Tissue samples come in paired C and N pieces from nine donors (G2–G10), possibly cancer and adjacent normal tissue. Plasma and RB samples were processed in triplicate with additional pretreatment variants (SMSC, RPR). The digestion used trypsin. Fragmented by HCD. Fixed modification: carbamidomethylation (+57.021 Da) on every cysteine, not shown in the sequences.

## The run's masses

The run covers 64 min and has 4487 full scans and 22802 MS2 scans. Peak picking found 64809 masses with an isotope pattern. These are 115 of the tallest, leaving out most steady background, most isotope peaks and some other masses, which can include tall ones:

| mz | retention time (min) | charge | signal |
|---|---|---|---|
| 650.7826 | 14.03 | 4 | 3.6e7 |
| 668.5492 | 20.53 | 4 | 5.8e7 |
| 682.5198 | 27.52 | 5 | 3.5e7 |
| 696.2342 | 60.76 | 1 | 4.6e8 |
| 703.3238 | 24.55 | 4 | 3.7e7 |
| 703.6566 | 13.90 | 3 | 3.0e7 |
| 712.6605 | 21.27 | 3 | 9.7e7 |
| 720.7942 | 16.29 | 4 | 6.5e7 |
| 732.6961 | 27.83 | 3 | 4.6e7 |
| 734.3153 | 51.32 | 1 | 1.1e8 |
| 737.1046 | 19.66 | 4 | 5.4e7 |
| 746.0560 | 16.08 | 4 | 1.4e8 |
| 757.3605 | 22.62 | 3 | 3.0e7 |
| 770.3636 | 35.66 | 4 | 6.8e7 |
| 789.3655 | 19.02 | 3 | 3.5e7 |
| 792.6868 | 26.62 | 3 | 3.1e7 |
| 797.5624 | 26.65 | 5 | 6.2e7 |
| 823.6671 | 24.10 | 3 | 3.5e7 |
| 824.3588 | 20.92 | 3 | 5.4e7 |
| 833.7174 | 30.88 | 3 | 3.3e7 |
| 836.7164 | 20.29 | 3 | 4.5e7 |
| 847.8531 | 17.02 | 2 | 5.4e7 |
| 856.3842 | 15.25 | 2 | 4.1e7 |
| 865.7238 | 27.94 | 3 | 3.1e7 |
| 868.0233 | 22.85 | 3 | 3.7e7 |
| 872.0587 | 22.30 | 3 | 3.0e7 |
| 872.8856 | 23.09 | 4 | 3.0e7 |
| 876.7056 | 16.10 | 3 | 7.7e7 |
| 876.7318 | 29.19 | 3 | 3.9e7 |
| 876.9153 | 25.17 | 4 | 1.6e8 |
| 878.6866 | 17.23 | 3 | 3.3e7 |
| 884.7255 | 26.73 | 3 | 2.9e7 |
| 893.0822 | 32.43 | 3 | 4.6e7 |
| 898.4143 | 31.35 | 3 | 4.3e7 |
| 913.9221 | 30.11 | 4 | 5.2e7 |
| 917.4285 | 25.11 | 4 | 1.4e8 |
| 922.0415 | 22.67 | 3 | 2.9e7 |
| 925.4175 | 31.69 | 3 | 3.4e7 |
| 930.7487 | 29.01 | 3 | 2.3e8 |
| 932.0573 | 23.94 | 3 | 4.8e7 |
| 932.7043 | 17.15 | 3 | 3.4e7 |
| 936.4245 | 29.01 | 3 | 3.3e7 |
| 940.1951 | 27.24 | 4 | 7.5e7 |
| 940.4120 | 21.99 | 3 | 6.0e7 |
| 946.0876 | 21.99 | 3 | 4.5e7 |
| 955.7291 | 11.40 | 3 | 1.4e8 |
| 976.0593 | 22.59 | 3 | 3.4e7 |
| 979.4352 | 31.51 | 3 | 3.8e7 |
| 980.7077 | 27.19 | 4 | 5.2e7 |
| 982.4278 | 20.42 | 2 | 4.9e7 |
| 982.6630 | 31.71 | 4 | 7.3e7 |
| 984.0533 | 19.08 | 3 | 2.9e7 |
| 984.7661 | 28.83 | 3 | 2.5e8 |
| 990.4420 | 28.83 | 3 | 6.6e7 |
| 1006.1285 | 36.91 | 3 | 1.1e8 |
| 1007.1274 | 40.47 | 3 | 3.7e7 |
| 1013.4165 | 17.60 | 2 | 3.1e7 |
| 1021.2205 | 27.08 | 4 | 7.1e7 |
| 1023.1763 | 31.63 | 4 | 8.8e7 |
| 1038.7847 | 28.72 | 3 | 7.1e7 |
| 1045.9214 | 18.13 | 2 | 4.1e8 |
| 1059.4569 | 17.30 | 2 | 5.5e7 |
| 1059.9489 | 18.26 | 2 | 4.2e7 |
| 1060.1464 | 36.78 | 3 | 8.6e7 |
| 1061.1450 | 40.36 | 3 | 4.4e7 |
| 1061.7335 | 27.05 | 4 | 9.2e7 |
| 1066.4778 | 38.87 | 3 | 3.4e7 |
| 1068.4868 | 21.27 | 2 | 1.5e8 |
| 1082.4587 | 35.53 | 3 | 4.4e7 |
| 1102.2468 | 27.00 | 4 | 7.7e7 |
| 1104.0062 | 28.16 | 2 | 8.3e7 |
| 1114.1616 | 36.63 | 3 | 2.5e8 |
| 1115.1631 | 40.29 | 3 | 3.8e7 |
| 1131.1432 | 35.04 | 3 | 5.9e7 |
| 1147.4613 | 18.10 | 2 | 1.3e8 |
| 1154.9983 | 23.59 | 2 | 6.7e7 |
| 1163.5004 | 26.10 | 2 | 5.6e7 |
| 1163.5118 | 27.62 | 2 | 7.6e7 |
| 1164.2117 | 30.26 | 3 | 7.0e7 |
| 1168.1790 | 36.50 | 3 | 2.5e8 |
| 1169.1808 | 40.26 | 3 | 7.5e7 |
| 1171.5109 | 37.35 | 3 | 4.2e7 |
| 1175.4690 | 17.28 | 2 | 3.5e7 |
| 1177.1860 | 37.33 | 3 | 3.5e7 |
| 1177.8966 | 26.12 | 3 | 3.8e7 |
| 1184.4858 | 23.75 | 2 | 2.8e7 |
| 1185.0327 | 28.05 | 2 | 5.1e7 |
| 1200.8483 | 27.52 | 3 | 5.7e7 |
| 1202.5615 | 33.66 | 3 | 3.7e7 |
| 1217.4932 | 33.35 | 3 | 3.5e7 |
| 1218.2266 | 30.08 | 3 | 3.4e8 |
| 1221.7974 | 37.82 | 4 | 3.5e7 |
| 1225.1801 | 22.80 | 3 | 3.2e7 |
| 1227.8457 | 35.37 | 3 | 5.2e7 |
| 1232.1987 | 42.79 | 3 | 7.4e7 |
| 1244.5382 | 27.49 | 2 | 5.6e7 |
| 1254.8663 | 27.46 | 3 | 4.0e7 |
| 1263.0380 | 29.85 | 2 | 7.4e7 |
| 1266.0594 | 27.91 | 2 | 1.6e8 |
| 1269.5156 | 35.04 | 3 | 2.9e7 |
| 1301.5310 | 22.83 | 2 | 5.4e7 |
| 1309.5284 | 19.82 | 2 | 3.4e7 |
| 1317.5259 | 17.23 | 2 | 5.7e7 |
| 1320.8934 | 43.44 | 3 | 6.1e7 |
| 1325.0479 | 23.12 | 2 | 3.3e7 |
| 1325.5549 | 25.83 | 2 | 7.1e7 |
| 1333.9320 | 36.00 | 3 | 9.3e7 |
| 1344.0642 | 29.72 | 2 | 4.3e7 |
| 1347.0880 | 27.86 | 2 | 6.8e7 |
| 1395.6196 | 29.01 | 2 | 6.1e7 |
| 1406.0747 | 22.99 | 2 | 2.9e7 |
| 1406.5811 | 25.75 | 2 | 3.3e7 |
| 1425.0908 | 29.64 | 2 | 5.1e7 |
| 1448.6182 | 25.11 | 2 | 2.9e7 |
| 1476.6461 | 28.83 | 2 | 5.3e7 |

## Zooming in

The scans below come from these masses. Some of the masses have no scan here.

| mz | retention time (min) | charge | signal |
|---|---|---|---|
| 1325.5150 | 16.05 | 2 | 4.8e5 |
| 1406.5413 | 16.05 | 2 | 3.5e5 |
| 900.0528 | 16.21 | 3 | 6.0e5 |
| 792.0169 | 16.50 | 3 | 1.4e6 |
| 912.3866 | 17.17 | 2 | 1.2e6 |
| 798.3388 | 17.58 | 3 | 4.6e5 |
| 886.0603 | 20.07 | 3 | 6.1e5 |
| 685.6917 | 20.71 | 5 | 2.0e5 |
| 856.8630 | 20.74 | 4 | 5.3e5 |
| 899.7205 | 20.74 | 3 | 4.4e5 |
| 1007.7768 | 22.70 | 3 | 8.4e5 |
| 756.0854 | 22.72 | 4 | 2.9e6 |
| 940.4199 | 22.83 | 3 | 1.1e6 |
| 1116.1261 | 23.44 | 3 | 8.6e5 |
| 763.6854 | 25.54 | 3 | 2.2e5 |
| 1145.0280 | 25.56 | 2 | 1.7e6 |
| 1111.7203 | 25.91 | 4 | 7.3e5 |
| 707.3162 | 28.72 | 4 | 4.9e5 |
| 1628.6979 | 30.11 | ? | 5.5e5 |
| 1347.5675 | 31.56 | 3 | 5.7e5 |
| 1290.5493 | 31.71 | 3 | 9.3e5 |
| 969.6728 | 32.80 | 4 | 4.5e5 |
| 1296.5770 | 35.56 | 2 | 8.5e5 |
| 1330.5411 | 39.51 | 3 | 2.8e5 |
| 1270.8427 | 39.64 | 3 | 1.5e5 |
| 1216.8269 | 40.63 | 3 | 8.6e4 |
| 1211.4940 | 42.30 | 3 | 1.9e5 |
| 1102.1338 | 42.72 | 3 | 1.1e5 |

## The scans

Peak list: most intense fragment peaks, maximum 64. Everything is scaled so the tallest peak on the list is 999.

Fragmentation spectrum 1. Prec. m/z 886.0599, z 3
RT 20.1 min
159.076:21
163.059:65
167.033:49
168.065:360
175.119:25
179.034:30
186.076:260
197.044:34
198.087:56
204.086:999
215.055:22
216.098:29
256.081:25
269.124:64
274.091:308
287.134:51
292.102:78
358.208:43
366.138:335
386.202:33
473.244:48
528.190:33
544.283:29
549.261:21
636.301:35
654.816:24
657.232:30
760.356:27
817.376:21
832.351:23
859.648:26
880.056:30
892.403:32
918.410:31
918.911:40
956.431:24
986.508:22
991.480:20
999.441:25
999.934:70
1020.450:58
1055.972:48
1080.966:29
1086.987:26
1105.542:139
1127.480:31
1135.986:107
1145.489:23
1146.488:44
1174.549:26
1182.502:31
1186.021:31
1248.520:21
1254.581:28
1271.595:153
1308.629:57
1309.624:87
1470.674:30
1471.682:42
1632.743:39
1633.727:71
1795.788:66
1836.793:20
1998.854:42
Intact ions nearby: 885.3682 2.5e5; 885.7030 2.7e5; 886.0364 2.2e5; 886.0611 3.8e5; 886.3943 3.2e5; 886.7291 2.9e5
Suggested sequence: AGSAVCAEQSTEGHPGSGNVSEAPGSGR, probability 90%
Annotation:
175.12	y1
198.09	b3-H2O
216.10	b3
269.12	b4-H2O
287.13	b4
358.21	a5
386.20	b5
473.24	y5
544.28	y6
636.30	y14^2
760.36	y8
880.06	precursor-H2O^3
1020.45	y21^2
1055.97	y22^2
1127.48	y23-NH3^2
1135.99	y23^2
1174.55	y13
1248.52	b13
1271.60	y14

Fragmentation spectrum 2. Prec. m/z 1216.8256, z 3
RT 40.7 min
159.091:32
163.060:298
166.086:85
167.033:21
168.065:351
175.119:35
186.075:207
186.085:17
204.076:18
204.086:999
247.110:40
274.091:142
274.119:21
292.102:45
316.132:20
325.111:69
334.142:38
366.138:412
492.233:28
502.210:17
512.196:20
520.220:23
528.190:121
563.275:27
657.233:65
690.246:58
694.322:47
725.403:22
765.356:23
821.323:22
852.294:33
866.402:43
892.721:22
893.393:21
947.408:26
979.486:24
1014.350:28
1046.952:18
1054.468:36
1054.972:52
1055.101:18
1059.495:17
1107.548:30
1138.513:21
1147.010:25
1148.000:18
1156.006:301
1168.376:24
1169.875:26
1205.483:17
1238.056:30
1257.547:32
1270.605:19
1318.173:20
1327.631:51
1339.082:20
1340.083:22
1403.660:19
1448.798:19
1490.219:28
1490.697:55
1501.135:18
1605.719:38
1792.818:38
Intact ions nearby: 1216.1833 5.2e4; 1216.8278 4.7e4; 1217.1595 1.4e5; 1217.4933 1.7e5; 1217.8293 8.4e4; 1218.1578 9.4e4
Suggested sequence: VM(+15.99)SWWDYGYQITAMANR plus an N-glycan near 1541 Da; its composition is open, probability 90%
Annotation:
159.09	Imm-W
168.07	ox HexNAc-2H2O
175.12	y1
186.08	ox HexNAc-H2O
186.09	AN internal
204.09	ox HexNAc
247.11	b2
274.12	SW internal
316.13	b3-H2O
334.14	b3
366.14	ox HexHexNAc
502.21	b4-H2O
520.22	b4
528.19	ox Hex2HexNAc
821.32	b6
892.72	Y3^3
1054.47	Y0^2
1054.97	Y0^2 M+1
1156.01	Y1^2
1257.55	Y2^2

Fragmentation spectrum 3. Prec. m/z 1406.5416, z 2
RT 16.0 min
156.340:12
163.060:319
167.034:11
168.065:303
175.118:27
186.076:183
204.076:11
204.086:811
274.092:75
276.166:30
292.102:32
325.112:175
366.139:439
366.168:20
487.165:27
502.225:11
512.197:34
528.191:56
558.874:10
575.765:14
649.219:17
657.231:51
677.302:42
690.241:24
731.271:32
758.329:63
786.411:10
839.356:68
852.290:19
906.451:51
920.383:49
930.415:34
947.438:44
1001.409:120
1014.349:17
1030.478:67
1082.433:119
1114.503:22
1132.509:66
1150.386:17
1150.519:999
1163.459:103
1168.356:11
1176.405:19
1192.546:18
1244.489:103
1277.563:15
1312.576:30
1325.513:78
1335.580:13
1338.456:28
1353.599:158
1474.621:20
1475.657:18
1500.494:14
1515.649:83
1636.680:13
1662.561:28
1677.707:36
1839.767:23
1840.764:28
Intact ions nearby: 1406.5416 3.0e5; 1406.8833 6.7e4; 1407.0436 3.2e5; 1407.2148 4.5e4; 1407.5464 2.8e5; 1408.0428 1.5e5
Suggested sequence: EDALNETR plus an N-glycan near 1865 Da; its composition is open, probability 90%
Annotation:
168.07	ox HexNAc-2H2O
175.12	y1
186.08	ox HexNAc-H2O
204.09	ox HexNAc
276.17	y2
366.14	ox HexHexNAc
502.23	y4-NH3
528.19	ox Hex2HexNAc
575.77	Y1^2
677.30	Y2^2
758.33	Y3^2
839.36	Y4^2
920.38	Y5^2
947.44	Y0
1150.52	Y1
1353.60	Y2
1515.65	Y3
1677.71	Y4
1839.77	Y5
1840.76	Y5 M+1

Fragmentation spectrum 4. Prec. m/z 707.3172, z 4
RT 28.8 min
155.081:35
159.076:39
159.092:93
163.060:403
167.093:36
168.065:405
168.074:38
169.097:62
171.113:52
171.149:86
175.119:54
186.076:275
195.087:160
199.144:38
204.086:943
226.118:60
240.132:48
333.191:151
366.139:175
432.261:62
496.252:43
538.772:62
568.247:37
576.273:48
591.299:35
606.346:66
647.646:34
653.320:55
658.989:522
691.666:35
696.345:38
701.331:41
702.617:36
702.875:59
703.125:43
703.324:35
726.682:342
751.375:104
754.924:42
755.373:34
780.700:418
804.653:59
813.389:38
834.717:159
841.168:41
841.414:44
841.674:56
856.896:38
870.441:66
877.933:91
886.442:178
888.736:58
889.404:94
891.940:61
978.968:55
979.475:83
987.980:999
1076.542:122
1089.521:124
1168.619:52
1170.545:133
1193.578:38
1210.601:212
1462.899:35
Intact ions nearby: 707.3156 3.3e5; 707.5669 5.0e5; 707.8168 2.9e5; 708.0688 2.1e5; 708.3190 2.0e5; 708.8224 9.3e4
Suggested sequence: GHTN(+1054.37)GTKPLDGFDVWK, probability 90%
Annotation:
159.08	GT internal
159.09	Imm-W
167.09	a2
168.07	ox HexNAc-2H2O
186.08	ox HexNAc-H2O
195.09	b2
204.09	ox HexNAc
333.19	y2
366.14	ox HexHexNAc
432.26	y3
538.77	y9^2
568.25	b6
591.30	Y0^3
658.99	Y1^3
696.35	b7
726.68	Y2^3
751.38	y6
780.70	Y3^3
813.39	b15^2
834.72	Y4^3
886.44	Y0^2
888.74	Y5^3
979.48	y8
987.98	Y1^2
1076.54	y9
1089.52	Y2^2
1170.55	Y3^2

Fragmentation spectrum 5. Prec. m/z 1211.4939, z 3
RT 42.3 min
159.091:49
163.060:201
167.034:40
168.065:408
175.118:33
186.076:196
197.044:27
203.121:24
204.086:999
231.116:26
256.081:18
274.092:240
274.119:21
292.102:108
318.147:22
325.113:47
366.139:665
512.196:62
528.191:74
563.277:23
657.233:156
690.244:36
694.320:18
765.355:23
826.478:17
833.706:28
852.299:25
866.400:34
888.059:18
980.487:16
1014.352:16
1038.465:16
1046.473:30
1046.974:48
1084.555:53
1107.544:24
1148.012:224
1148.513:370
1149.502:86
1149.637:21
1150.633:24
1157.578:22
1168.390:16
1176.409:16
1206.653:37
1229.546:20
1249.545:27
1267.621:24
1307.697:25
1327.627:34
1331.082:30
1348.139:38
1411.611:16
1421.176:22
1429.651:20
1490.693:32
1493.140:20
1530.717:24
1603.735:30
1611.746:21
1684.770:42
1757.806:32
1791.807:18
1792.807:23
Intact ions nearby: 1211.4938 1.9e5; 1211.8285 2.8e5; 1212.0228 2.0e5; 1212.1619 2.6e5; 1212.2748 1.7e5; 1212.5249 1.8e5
Suggested sequence: VMSWWDYGYQITAMANR plus an N-glycan near 1541 Da; its composition is open, probability 90%
Annotation:
159.09	Imm-W
168.07	ox HexNAc-2H2O
175.12	y1
186.08	ox HexNAc-H2O
203.12	a2
204.09	ox HexNAc
231.12	b2
274.12	SW internal
318.15	b3
366.14	ox HexHexNAc
528.19	ox Hex2HexNAc
1046.47	Y0^2
1046.97	Y0^2 M+1
1107.54	y10-NH3
1148.01	Y1^2
1148.51	Y1^2 M+1
1249.55	Y2^2
1411.61	b11-H2O
1429.65	b11
1757.81	y14-NH3

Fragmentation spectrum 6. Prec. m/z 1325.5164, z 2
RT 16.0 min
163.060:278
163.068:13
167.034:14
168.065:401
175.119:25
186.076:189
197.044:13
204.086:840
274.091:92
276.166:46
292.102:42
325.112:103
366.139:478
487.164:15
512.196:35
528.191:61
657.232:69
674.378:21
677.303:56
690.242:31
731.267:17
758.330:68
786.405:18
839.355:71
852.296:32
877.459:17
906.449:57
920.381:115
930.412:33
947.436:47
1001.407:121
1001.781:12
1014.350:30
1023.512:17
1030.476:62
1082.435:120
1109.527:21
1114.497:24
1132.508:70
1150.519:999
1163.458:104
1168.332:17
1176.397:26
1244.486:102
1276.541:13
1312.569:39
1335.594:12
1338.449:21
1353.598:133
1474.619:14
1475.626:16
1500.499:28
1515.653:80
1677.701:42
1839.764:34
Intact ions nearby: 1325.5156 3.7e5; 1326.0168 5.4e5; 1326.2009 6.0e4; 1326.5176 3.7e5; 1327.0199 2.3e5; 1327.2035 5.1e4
Suggested sequence: EDALNETR with an N-glycan of about 1703 Da, composition not settled, probability 90%
Annotation:
168.07	ox HexNAc-2H2O
175.12	y1
186.08	ox HexNAc-H2O
204.09	ox HexNAc
276.17	y2
366.14	ox HexHexNAc
528.19	ox Hex2HexNAc
677.30	Y2^2
758.33	Y3^2
839.36	Y4^2
920.38	Y5^2
947.44	Y0
1150.52	Y1
1353.60	Y2
1515.65	Y3
1677.70	Y4
1839.76	Y5

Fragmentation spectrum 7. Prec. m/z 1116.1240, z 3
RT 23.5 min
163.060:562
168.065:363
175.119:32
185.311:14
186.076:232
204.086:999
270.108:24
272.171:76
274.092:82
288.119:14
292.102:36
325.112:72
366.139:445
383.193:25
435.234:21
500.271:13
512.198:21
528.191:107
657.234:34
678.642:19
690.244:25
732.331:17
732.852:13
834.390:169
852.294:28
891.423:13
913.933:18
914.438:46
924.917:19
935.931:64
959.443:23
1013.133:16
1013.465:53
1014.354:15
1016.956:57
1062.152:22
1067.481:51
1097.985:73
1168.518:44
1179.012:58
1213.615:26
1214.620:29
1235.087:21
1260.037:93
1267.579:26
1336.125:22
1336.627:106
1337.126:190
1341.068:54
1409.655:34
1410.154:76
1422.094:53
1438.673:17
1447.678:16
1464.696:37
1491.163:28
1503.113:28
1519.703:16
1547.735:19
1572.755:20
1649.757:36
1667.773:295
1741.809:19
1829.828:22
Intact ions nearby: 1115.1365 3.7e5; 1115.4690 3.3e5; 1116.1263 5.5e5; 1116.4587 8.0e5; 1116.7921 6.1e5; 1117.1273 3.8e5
Suggested sequence: EASIVGENETYPR plus an N-glycan near 1882 Da; its composition is open, probability 90%
Annotation:
168.07	ox HexNAc-2H2O
175.12	y1
186.08	ox HexNAc-H2O
204.09	ox HexNAc
270.11	b3-H2O
272.17	y2
274.09	ox NeuAc-H2O
288.12	b3
292.10	ox NeuAc
366.14	ox HexHexNAc
383.19	b4-H2O
435.23	y3
500.27	b5
512.20	ox HexHexNAcFuc
528.19	ox Hex2HexNAc
657.23	ox HexHexNAcNeuAc
732.33	Y4^3
732.85	Y0^2
834.39	Y1^2
935.93	Y2^2
1016.96	Y3^2
1097.99	Y4^2
1179.01	Y5^2
1464.70	Y0
1667.77	Y1

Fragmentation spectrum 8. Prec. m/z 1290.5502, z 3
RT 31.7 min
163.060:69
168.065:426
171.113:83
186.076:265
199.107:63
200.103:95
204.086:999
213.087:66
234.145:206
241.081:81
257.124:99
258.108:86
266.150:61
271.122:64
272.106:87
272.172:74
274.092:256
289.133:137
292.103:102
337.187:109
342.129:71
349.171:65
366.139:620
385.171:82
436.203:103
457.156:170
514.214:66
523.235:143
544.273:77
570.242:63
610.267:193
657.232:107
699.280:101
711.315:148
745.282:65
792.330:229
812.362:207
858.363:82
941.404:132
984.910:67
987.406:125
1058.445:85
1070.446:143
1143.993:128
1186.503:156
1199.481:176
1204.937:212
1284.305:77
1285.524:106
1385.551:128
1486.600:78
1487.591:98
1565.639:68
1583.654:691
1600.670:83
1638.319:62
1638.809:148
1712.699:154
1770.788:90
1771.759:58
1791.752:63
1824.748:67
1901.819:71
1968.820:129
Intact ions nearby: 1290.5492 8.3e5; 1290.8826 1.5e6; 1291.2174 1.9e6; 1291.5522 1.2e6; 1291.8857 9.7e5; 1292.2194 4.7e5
Suggested sequence: CKPDEDLEAQGEDLGLMGAQEPTGEEEETTSSSDSK, probability 99%
Annotation:
171.11	LG internal
199.11	PT internal
200.10	AQ internal
213.09	PD internal
234.15	y2
257.12	AQG internal
258.11	QE internal
271.12	b2-H2O
272.11	b2-NH3
289.13	b2
342.13	PDE internal
349.17	y3
385.17	EPTG internal
436.20	y4
457.16	PDED internal
514.21	PTGEE internal
523.24	y5
570.24	PDEDL internal
610.27	y6
699.28	PDEDLE internal
711.32	y7
745.28	b6
792.33	y15^2
812.36	y8
858.36	b7
941.40	y9
984.91	y19^2
987.41	b8
1058.45	b9
1070.45	y10
1143.99	b21^2
1186.50	b10
1199.48	y11
1385.55	y13
1486.60	y14
1487.59	b13
1565.64	y15-H2O
1583.65	y15
1600.67	b14
1712.70	y16
1770.79	b16
1901.82	b17
1968.82	y19

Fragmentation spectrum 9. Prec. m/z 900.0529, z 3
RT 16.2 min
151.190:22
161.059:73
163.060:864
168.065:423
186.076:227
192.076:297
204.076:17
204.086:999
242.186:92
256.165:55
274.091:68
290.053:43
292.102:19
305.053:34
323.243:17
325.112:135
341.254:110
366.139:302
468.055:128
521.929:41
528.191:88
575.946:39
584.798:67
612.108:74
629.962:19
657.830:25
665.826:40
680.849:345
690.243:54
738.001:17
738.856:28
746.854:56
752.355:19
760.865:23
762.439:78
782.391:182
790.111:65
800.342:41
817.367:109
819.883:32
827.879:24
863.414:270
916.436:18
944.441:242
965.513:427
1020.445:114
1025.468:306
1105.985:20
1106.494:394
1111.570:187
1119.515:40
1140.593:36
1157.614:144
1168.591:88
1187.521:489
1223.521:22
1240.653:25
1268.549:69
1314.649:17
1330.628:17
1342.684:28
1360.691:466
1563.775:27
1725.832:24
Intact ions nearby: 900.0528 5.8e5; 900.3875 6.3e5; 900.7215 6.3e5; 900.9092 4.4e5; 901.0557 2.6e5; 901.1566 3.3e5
Suggested sequence: LKVPESENNK with an N-glycan of about 1541 Da, composition not settled, probability 90%
Annotation:
168.07	ox HexNAc-2H2O
186.08	ox HexNAc-H2O
204.09	ox HexNAc
242.19	b2
323.24	b3-H2O
341.25	b3
366.14	ox HexHexNAc
521.93	Y2^3
528.19	ox Hex2HexNAc
575.95	Y3^3
629.96	Y4^3
680.85	Y1^2
782.39	Y2^2
800.34	y7-NH3
817.37	y7
863.41	Y3^2
916.44	y8
944.44	Y4^2
1025.47	Y5^2
1157.61	Y0
1360.69	Y1
1563.78	Y2
1725.83	Y3

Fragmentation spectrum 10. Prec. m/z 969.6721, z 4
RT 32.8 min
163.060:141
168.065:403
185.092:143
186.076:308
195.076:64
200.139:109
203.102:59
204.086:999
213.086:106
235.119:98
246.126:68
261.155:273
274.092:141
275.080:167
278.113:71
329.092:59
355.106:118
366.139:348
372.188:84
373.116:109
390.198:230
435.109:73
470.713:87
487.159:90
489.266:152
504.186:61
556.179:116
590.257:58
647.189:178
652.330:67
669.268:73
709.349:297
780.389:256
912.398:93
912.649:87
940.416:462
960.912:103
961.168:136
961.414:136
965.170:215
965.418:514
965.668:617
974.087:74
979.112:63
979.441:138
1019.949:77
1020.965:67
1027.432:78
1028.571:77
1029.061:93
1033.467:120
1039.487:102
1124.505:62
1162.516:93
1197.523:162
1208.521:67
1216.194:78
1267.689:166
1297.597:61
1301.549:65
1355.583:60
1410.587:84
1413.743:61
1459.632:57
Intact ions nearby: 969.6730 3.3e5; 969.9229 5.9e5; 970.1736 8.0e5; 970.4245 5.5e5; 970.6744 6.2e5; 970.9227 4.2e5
Suggested sequence: ETCNCLYNIDAKPEEPHFVQEDM(+15.99)VCAGYVEGGK, probability 90%
Annotation:
200.14	AK internal
203.10	a2
213.09	b2-H2O
235.12	PH internal
261.16	y3
275.08	CN internal
278.11	YN internal
372.19	y4-H2O
373.12	b3-H2O
390.20	y4
435.11	CNC internal
470.71	y9^2
487.16	b4-H2O
489.27	y5
590.26	PEEPH internal
647.19	b5-H2O
652.33	y6
709.35	y7
780.39	y8
940.42	y9
965.17	precursor-H2O^4
965.42	precursor-NH3^4
965.67	precursor-NH3^4 M+1
979.11	y26^3
979.44	y26^3 M+1
1019.95	y18^2
1027.43	b17-H2O^2
1033.47	y27^3
1039.49	y10
1124.51	y29^3
1162.52	y30^3
1197.52	y21^2
1301.55	y12
1410.59	b23-NH3^2
1459.63	b24-H2O^2

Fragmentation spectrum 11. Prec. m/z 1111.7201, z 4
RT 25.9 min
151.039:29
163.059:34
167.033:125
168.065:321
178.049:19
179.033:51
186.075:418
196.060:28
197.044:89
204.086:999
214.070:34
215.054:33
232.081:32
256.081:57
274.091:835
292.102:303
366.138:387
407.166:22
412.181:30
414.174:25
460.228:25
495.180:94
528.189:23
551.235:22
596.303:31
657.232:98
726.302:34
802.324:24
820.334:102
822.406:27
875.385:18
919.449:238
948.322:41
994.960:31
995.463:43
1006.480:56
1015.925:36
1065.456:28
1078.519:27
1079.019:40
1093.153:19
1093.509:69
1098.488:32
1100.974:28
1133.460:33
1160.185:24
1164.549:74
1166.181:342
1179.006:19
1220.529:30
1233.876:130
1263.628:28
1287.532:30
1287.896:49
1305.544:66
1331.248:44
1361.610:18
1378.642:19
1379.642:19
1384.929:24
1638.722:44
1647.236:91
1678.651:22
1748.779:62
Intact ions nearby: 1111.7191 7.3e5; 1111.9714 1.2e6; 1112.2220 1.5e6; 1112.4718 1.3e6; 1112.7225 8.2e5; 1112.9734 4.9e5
Suggested sequence: EFHHGPDPTDTAPGEQAQDVASSPPESSFQK, carrying O-linked sugar of composition HexNAc2Hex1NeuAc2 (+1150.402 Da) at an undetermined site, probability 90%
Annotation:
168.07	ox HexNAc-2H2O
186.08	ox HexNAc-H2O
204.09	ox HexNAc
274.09	ox NeuAc-H2O
292.10	ox NeuAc
366.14	ox HexHexNAc
407.17	HGPD internal
412.18	PGEQ internal
414.17	b3
460.23	y8^2
551.24	b4
596.30	y5
657.23	ox HexHexNAcNeuAc
802.32	b7-H2O
820.33	b7
919.45	y8
994.96	y19^2
995.46	y19^2 M+1
1006.48	y9
1015.93	b19^2
1065.46	b20^2
1093.51	y10
1098.49	Y0^3
1100.97	b21^2
1133.46	b10
1164.55	y11
1166.18	Y1^3
1179.01	b23-H2O^2
1263.63	y12
1287.53	b12-H2O
1305.54	b12
1361.61	y13-NH3
1378.64	y13
1379.64	y13 M+1
1647.24	Y0^2
1748.78	Y1^2

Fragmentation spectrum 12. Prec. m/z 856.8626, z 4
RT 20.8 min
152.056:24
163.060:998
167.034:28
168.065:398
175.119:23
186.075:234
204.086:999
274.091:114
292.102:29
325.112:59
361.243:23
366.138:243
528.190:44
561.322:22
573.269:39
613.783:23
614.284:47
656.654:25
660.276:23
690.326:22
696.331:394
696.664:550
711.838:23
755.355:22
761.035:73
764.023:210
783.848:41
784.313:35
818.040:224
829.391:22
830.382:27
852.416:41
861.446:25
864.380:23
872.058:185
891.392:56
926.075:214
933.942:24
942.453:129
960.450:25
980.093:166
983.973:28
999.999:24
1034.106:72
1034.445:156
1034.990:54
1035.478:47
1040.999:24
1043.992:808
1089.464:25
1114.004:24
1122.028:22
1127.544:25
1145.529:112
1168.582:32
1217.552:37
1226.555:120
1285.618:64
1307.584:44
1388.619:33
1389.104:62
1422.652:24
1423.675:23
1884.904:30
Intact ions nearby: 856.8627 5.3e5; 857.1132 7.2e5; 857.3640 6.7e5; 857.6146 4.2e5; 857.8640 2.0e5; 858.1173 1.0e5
Suggested sequence: LNFSHGTHEYHAETIK with an N-glycan of about 1541 Da, composition not settled, probability 90%
Annotation:
168.07	ox HexNAc-2H2O
186.08	ox HexNAc-H2O
204.09	ox HexNAc
361.24	y3
366.14	ox HexHexNAc
528.19	ox Hex2HexNAc
561.32	y5
573.27	Y2^4
613.78	Y3^4
696.33	Y1^3
696.66	Y1^3 M+1
711.84	y12^2
755.36	y13^2
764.02	Y2^3
818.04	Y3^3
861.45	y7
872.06	Y4^3
926.08	Y5^3
942.45	Y0^2
1043.99	Y1^2
1127.54	y9
1145.53	Y2^2
1226.56	Y3^2
1285.62	y11
1307.58	Y4^2
1388.62	Y5^2

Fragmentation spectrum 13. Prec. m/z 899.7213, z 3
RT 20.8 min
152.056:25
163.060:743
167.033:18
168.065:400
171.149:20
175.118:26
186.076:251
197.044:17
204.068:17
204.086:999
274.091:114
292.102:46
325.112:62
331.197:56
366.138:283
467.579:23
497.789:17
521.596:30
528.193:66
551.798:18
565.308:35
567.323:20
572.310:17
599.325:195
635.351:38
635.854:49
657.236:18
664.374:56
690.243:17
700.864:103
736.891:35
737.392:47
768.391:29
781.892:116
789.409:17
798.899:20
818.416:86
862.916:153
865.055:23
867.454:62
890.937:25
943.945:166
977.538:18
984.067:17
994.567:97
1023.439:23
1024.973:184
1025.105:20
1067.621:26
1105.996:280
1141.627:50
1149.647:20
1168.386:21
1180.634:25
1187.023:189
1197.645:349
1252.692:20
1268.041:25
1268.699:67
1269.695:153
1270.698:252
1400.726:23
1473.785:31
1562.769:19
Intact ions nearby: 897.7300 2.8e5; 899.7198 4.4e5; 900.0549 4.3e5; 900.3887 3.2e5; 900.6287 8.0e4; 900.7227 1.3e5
Suggested sequence: NVTLHVPSK carrying about 1703 Da of N-glycan of unsettled composition, probability 90%
Annotation:
168.07	ox HexNAc-2H2O
186.08	ox HexNAc-H2O
204.09	ox HexNAc
331.20	y3
366.14	ox HexHexNAc
467.58	Y2^3
497.79	Y0^2
521.60	Y3^3
528.19	ox Hex2HexNAc
565.31	b5
567.32	y5
599.33	Y1^2
664.37	b6
700.86	Y2^2
781.89	Y3^2
862.92	Y4^2
943.95	Y5^2
994.57	Y0
1197.65	Y1
1400.73	Y2
1562.77	Y3

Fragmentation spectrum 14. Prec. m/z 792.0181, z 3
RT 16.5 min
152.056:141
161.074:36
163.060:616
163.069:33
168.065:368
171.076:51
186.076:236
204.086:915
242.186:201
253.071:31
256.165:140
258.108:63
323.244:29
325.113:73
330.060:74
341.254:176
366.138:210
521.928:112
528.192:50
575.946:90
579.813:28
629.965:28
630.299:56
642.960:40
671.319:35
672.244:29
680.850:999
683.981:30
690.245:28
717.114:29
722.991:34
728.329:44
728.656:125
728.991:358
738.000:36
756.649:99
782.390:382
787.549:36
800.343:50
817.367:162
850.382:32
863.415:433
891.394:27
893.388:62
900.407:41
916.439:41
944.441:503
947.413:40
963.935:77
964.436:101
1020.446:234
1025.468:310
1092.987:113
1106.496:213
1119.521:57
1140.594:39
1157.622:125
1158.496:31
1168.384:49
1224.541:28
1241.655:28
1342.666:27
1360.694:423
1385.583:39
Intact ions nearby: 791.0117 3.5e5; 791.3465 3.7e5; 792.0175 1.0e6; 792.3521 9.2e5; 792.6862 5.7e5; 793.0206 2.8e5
Suggested sequence: LKVPESENN(+1216.42)K, probability 90%
Annotation:
168.07	ox HexNAc-2H2O
186.08	ox HexNAc-H2O
204.09	ox HexNAc
242.19	b2
323.24	b3-H2O
341.25	b3
366.14	ox HexHexNAc
521.93	Y2^3
528.19	ox Hex2HexNAc
575.95	Y3^3
629.97	Y4^3
630.30	Y4^3 M+1
680.85	Y1^2
683.98	Y5^3
782.39	Y2^2
800.34	y7-NH3
817.37	y7
863.42	Y3^2
916.44	y8
944.44	Y4^2
1025.47	Y5^2
1157.62	Y0
1360.69	Y1

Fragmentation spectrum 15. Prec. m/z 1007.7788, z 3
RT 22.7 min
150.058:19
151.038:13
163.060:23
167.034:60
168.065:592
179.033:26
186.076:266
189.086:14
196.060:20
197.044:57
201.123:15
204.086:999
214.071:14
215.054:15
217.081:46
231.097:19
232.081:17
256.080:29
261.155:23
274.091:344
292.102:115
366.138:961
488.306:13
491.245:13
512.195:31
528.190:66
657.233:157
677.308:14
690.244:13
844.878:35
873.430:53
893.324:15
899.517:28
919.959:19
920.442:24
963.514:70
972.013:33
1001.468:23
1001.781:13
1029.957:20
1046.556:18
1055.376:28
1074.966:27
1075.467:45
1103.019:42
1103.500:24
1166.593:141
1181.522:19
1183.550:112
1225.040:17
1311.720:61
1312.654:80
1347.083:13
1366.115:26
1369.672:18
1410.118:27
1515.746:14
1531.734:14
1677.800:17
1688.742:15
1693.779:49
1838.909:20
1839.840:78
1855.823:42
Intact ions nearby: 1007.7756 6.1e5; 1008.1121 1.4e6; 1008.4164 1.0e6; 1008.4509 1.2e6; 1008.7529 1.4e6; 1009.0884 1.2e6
Suggested sequence: TDLDQSNVTEETPEGEEHHPVADTENK, probability 90%
Annotation:
189.09	a2
217.08	b2
261.16	y2
491.25	y4
677.31	y6
844.88	y15^2
873.43	y8
1001.78	precursor-H2O^3
1181.52	y21^2
1225.04	y22^2
1688.74	y15

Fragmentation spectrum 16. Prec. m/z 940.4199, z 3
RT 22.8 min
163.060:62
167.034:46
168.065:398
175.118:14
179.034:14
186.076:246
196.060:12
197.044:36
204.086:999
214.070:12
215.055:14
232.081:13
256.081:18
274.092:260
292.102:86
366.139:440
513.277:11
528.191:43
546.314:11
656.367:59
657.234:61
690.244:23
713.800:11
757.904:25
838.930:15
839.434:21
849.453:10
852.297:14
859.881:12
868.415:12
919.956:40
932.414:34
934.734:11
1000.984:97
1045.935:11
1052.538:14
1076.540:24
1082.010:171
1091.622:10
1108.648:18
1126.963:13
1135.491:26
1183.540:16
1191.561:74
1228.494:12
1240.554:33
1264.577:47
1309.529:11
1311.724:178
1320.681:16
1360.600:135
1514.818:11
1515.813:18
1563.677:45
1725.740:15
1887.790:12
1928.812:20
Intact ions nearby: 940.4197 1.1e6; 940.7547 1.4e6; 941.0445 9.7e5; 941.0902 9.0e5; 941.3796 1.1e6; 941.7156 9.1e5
Suggested sequence: none found

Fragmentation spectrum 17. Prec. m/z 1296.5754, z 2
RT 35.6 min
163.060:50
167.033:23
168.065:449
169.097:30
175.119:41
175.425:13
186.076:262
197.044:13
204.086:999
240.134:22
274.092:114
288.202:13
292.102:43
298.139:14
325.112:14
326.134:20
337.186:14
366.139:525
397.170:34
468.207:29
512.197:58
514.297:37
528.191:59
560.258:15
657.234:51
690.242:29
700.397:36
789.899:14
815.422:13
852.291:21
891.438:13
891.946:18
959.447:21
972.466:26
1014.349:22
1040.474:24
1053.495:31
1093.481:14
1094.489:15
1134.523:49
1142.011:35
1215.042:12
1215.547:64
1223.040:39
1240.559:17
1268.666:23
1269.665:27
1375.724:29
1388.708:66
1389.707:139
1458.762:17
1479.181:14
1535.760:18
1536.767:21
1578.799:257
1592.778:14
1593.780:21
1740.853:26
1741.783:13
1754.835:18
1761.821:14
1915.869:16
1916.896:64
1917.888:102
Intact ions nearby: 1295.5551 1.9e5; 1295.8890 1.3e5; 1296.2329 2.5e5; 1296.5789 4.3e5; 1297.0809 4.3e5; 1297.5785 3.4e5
Suggested sequence: FNVSLDSVPELR, glycosylated (about 1216 Da of glycan, composition uncertain), probability 90%
Annotation:
168.07	ox HexNAc-2H2O
175.12	y1
186.08	ox HexNAc-H2O
204.09	ox HexNAc
288.20	y2
366.14	ox HexHexNAc
514.30	y4
528.19	ox Hex2HexNAc
700.40	y6
789.90	Y1^2
815.42	y7
891.44	Y2^2
891.95	Y2^2 M+1
972.47	Y3^2
1053.50	Y4^2
1134.52	Y5^2
1375.72	Y0
1578.80	Y1

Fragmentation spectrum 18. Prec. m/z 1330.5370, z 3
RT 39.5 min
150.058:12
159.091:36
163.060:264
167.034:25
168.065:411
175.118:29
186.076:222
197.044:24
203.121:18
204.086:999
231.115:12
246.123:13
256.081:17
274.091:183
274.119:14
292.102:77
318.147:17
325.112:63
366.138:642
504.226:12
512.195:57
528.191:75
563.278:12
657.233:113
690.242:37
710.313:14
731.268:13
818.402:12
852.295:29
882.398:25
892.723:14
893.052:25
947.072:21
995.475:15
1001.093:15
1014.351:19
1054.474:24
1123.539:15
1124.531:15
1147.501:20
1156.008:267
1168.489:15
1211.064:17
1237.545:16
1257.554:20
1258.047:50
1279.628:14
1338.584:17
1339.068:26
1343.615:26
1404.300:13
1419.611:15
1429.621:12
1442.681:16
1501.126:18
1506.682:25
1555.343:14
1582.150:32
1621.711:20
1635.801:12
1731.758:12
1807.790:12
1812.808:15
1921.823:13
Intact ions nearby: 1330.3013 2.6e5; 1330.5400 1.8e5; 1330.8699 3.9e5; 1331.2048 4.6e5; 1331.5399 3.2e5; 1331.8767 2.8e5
Suggested sequence: VMSWWDYGYQITAM(+15.99)ANR with an N-glycan of about 1882 Da, composition not settled, probability 90%
Annotation:
159.09	Imm-W
168.07	ox HexNAc-2H2O
175.12	y1
186.08	ox HexNAc-H2O
203.12	a2
204.09	ox HexNAc
231.12	b2
246.12	SW-CO internal
274.09	ox NeuAc-H2O
274.12	SW internal
292.10	ox NeuAc
318.15	b3
366.14	ox HexHexNAc
504.23	b4
512.20	ox HexHexNAcFuc
528.19	ox Hex2HexNAc
657.23	ox HexHexNAcNeuAc
892.72	Y3^3
893.05	Y3^3 M+1
1054.47	Y0^2
1156.01	Y1^2
1257.55	Y2^2
1258.05	Y2^2 M+1
1338.58	Y3^2
1419.61	Y4^2
1429.62	b11

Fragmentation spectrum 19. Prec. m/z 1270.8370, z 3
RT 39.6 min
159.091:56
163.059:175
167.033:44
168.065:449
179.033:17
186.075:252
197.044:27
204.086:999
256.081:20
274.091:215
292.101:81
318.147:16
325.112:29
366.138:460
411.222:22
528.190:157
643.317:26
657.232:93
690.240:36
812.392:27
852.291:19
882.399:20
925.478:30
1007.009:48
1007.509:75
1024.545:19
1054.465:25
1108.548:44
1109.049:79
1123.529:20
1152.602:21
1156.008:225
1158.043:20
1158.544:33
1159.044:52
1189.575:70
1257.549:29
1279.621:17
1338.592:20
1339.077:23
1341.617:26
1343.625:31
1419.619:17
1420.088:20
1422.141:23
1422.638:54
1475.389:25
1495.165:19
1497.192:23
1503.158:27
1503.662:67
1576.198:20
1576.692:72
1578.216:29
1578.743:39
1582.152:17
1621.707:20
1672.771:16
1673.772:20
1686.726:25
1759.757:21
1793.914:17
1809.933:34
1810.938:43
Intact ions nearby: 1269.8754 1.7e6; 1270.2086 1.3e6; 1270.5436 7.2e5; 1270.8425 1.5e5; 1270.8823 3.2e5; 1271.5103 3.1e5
Suggested sequence: unassigned

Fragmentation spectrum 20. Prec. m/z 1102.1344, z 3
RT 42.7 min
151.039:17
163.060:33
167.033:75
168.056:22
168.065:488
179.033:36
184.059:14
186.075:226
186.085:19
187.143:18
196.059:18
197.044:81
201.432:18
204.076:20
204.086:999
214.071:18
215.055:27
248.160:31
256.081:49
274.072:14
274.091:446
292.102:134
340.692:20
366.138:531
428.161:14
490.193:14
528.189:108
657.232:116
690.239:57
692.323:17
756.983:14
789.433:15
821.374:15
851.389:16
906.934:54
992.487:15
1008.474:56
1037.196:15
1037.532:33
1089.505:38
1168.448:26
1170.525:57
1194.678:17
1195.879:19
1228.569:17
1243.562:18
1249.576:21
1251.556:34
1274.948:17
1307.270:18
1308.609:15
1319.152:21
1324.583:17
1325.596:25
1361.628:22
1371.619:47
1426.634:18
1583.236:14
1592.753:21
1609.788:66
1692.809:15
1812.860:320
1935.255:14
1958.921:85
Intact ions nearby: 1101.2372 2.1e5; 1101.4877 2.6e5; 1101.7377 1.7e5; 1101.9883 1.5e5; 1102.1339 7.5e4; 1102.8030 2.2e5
Suggested sequence: DASSFLAEWQN(+1694.60)ITK, probability 90%
Annotation:
168.07	ox HexNAc-2H2O
186.08	ox HexNAc-H2O
204.09	ox HexNAc
248.16	y2
274.09	ox NeuAc-H2O
292.10	ox NeuAc
366.14	ox HexHexNAc
490.19	b5-H2O
528.19	ox Hex2HexNAc
657.23	ox HexHexNAcNeuAc
692.32	b7
789.43	y6
821.37	b8
906.93	Y1^2
1008.47	Y2^2
1089.51	Y3^2
1170.53	Y4^2
1251.56	Y5^2
1609.79	Y0
1812.86	Y1
1958.92	Y1+Fuc

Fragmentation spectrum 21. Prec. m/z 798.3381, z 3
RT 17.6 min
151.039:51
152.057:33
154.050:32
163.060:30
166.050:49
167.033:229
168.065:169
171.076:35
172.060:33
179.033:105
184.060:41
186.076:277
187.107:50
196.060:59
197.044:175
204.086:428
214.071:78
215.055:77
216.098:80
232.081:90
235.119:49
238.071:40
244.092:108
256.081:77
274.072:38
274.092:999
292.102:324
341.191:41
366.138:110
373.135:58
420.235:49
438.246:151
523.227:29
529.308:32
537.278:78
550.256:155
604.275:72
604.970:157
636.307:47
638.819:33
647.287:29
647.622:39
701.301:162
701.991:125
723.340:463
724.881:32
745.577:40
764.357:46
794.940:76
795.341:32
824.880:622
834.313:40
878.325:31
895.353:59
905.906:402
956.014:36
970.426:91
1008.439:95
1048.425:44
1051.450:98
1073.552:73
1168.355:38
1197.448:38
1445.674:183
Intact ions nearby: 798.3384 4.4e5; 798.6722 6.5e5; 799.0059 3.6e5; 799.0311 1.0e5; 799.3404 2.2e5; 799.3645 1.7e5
Suggested sequence: NEEPSSNHIPHGK with O-linked sugar of composition HexNAc1Hex1NeuAc2 (+947.323 Da) (unlocalised), probability 90%
Annotation:
168.07	ox HexNAc-2H2O
186.08	ox HexNAc-H2O
187.11	y2-NH3
204.09	ox HexNAc
216.10	a2
235.12	PH internal
244.09	b2
274.09	ox NeuAc-H2O
292.10	ox NeuAc
341.19	y3
366.14	ox HexHexNAc
373.14	b3
420.24	y4-H2O
438.25	y4
523.23	PSSNH internal
537.28	y10^2
550.26	Y1^3
636.31	PSSNHI internal
723.34	Y0^2
824.88	Y1^2
878.33	b8-NH3
895.35	b8
1008.44	b9
1073.55	y10
1445.67	Y0

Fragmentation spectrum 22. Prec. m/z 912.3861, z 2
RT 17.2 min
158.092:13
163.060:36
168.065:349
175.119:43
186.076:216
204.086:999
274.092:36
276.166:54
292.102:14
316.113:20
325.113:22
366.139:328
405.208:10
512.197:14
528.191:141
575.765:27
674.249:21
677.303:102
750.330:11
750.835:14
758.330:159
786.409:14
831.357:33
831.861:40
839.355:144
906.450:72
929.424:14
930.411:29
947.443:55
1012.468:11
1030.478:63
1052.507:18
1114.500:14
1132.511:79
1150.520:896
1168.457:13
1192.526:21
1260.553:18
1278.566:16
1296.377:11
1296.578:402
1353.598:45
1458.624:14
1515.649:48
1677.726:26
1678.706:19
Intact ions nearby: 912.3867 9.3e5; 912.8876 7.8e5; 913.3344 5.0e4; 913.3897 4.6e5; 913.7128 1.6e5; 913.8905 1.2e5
Suggested sequence: EDALNETR carrying about 876 Da of N-glycan of unsettled composition, probability 90%
Annotation:
158.09	y1-NH3
168.07	ox HexNAc-2H2O
175.12	y1
186.08	ox HexNAc-H2O
204.09	ox HexNAc
276.17	y2
316.11	b3
366.14	ox HexHexNAc
405.21	y3
512.20	ox HexHexNAcFuc
528.19	ox Hex2HexNAc
575.77	Y1^2
677.30	Y2^2
750.33	Y2+Fuc^2
750.84	Y2+Fuc^2 M+1
758.33	Y3^2
839.36	Y4^2
947.44	Y0
1150.52	Y1
1296.58	Y1+Fuc
1353.60	Y2
1515.65	Y3
1677.73	Y4

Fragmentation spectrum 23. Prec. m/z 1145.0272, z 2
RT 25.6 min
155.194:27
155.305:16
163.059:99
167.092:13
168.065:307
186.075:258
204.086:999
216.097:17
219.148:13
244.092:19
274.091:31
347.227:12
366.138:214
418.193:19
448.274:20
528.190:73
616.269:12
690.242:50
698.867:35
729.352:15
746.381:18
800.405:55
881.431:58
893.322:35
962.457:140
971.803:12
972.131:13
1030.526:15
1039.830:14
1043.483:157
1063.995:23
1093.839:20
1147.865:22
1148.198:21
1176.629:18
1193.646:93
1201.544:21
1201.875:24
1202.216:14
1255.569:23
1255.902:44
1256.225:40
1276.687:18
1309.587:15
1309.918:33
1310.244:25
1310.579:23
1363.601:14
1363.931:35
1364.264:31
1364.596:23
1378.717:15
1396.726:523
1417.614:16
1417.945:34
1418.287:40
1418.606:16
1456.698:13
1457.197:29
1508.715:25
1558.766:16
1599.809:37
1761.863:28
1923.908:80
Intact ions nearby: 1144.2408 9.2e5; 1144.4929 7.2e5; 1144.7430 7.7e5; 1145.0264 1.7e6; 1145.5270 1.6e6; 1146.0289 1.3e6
Suggested sequence: VFGSQNLTTVK plus an N-glycan near 1095 Da; its composition is open, probability 90%
Annotation:
168.07	ox HexNAc-2H2O
186.08	ox HexNAc-H2O
204.09	ox HexNAc
216.10	SQ internal
219.15	a2
347.23	y3
366.14	ox HexHexNAc
448.27	y4
528.19	ox Hex2HexNAc
616.27	b6-NH3
698.87	Y1^2
729.35	b7-NH3
746.38	b7
800.41	Y2^2
881.43	Y3^2
962.46	Y4^2
1030.53	b10-NH3
1043.48	Y5^2
1193.65	Y0
1396.73	Y1
1599.81	Y2
1761.86	Y3
1923.91	Y4

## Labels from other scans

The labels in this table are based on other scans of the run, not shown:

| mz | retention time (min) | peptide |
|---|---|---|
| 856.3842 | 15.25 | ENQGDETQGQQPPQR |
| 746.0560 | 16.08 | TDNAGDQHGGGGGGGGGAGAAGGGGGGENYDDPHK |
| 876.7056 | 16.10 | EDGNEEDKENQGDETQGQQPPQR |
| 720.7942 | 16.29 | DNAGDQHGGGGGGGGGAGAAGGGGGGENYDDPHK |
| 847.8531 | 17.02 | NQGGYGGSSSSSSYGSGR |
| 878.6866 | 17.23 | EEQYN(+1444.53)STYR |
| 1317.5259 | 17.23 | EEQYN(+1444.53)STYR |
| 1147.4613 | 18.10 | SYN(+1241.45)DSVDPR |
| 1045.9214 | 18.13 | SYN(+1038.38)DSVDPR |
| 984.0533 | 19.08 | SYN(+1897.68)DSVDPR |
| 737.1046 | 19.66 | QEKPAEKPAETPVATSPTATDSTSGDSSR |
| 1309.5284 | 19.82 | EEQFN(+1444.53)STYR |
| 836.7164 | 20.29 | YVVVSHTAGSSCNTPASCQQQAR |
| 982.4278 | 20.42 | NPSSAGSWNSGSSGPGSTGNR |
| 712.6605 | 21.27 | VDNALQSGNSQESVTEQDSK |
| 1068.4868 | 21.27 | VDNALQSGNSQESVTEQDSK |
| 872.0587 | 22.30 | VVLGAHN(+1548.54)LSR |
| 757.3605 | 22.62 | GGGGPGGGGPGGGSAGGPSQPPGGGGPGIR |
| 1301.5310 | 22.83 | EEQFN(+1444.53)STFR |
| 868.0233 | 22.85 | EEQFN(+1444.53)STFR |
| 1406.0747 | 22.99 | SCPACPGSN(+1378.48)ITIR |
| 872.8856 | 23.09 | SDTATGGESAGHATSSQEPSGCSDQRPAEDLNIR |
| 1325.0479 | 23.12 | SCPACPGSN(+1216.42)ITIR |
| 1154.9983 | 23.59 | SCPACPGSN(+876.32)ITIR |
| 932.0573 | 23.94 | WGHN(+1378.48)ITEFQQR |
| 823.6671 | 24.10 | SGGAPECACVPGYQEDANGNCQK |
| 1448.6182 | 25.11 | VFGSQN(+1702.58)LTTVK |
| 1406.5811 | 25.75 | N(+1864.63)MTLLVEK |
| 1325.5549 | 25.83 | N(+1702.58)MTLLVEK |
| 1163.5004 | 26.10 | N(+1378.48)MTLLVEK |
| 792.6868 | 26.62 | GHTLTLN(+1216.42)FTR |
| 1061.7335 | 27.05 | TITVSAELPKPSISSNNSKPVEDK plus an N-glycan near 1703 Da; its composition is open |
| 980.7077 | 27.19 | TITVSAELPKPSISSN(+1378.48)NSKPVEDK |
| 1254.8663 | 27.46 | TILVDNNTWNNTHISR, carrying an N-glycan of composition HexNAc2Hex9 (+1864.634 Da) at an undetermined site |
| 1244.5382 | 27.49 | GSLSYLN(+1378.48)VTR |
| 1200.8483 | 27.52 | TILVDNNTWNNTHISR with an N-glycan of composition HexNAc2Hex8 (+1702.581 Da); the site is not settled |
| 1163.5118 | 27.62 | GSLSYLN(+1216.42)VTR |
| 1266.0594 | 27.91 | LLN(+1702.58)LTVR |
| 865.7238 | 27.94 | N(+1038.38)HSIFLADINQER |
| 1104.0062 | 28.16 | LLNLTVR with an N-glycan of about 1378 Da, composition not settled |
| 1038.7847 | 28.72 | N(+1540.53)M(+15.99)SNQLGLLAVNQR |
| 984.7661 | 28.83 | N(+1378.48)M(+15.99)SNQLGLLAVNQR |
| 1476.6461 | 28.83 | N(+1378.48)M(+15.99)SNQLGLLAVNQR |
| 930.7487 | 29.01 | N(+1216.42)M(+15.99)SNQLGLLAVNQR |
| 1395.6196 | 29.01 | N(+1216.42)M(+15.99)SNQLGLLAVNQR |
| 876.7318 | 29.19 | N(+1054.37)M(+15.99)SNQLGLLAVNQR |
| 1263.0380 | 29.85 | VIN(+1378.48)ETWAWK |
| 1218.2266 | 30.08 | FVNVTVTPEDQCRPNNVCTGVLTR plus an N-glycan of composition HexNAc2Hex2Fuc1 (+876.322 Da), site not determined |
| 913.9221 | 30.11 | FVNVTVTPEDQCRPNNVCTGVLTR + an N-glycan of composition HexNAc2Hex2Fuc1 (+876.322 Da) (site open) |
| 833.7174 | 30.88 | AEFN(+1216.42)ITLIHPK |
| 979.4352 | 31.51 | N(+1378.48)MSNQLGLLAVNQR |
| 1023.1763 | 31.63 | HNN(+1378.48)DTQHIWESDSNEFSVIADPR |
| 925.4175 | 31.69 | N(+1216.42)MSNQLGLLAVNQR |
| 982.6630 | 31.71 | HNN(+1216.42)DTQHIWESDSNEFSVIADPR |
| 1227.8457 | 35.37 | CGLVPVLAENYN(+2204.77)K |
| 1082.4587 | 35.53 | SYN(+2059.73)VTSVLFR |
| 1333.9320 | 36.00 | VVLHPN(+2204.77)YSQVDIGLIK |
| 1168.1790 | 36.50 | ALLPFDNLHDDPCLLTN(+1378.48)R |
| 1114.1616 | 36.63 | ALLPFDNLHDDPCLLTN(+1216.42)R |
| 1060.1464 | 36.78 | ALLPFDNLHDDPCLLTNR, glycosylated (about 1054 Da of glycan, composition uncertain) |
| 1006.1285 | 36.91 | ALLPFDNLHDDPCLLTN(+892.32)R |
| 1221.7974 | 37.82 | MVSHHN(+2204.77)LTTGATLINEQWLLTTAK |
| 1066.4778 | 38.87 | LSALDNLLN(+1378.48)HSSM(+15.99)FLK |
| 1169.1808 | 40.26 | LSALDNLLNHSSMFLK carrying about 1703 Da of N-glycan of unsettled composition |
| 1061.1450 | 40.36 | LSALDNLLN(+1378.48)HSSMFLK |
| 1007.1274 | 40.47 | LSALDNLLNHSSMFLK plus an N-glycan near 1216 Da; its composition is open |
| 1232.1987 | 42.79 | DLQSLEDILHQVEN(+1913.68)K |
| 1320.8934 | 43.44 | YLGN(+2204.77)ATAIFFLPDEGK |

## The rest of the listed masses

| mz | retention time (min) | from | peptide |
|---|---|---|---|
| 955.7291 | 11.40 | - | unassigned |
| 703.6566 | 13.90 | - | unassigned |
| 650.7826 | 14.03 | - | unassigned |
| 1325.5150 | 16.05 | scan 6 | EDALNETR, glycosylated (about 1703 Da of glycan, composition uncertain) |
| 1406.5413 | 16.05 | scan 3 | EDALNETR, glycosylated (about 1865 Da of glycan, composition uncertain) |
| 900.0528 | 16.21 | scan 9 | LKVPESENNK, glycosylated (about 1541 Da of glycan, composition uncertain) |
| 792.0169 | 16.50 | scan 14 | LKVPESENN(+1216.42)K |
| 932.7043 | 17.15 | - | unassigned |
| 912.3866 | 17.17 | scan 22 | EDALNETR plus an N-glycan near 876 Da; its composition is open |
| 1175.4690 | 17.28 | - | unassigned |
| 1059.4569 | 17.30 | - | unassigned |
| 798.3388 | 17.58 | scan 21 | NEEPSSNHIPHGK + O-linked sugar of composition HexNAc1Hex1NeuAc2 (+947.323 Da) (site open) |
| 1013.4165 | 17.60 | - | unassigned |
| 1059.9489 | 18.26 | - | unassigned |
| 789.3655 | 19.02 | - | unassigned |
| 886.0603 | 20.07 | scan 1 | AGSAVCAEQSTEGHPGSGNVSEAPGSGR |
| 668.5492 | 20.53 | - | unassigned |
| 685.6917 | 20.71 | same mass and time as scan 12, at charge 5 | LNFSHGTHEYHAETIK with an N-glycan of about 1541 Da, composition not settled |
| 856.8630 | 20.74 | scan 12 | LNFSHGTHEYHAETIK plus an N-glycan near 1541 Da; its composition is open |
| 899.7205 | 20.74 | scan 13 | NVTLHVPSK plus an N-glycan near 1703 Da; its composition is open |
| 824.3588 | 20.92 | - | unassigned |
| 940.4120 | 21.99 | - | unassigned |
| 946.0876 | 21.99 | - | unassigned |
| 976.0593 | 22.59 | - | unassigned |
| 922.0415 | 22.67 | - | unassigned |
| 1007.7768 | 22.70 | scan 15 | TDLDQSNVTEETPEGEEHHPVADTENK |
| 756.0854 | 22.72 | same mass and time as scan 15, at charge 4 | TDLDQSNVTEETPEGEEHHPVADTENK |
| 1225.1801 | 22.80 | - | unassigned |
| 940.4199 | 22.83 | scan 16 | unassigned |
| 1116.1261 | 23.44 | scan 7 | EASIVGENETYPR plus an N-glycan near 1882 Da; its composition is open |
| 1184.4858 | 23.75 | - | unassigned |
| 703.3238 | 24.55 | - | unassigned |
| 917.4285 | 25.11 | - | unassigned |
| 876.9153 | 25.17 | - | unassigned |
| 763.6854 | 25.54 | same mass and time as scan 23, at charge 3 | VFGSQNLTTVK with an N-glycan of about 1095 Da, composition not settled |
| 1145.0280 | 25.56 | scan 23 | VFGSQNLTTVK carrying about 1095 Da of N-glycan of unsettled composition |
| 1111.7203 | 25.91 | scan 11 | EFHHGPDPTDTAPGEQAQDVASSPPESSFQK + O-linked sugar of composition HexNAc2Hex1NeuAc2 (+1150.402 Da) (site open) |
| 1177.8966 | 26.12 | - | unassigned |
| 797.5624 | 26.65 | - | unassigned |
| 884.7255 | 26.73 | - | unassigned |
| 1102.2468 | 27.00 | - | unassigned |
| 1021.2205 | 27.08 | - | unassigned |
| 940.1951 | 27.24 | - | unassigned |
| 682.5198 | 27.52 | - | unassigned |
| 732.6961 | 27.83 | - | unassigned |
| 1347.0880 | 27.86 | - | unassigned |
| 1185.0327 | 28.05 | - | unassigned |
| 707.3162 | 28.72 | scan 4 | GHTN(+1054.37)GTKPLDGFDVWK |
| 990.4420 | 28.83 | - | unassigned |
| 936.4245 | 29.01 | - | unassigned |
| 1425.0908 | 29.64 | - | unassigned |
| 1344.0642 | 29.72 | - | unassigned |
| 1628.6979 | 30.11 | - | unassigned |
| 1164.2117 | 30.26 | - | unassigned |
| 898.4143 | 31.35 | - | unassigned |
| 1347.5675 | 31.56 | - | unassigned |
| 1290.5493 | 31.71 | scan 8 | CKPDEDLEAQGEDLGLMGAQEPTGEEEETTSSSDSK |
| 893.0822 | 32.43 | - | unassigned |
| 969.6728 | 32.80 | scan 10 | ETCNCLYNIDAKPEEPHFVQEDM(+15.99)VCAGYVEGGK |
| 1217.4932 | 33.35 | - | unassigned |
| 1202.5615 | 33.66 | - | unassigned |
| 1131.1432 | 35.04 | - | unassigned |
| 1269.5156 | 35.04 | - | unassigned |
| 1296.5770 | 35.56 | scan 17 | FNVSLDSVPELR plus an N-glycan near 1216 Da; its composition is open |
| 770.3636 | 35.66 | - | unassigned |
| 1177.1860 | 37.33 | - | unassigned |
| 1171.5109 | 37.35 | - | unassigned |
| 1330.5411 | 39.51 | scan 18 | VMSWWDYGYQITAM(+15.99)ANR plus an N-glycan near 1882 Da; its composition is open |
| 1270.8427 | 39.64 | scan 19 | unassigned |
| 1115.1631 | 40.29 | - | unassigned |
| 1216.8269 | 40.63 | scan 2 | VM(+15.99)SWWDYGYQITAMANR with an N-glycan of about 1541 Da, composition not settled |
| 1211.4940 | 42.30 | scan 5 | VMSWWDYGYQITAMANR, glycosylated (about 1541 Da of glycan, composition uncertain) |
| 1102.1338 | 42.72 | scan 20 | DASSFLAEWQN(+1694.60)ITK |
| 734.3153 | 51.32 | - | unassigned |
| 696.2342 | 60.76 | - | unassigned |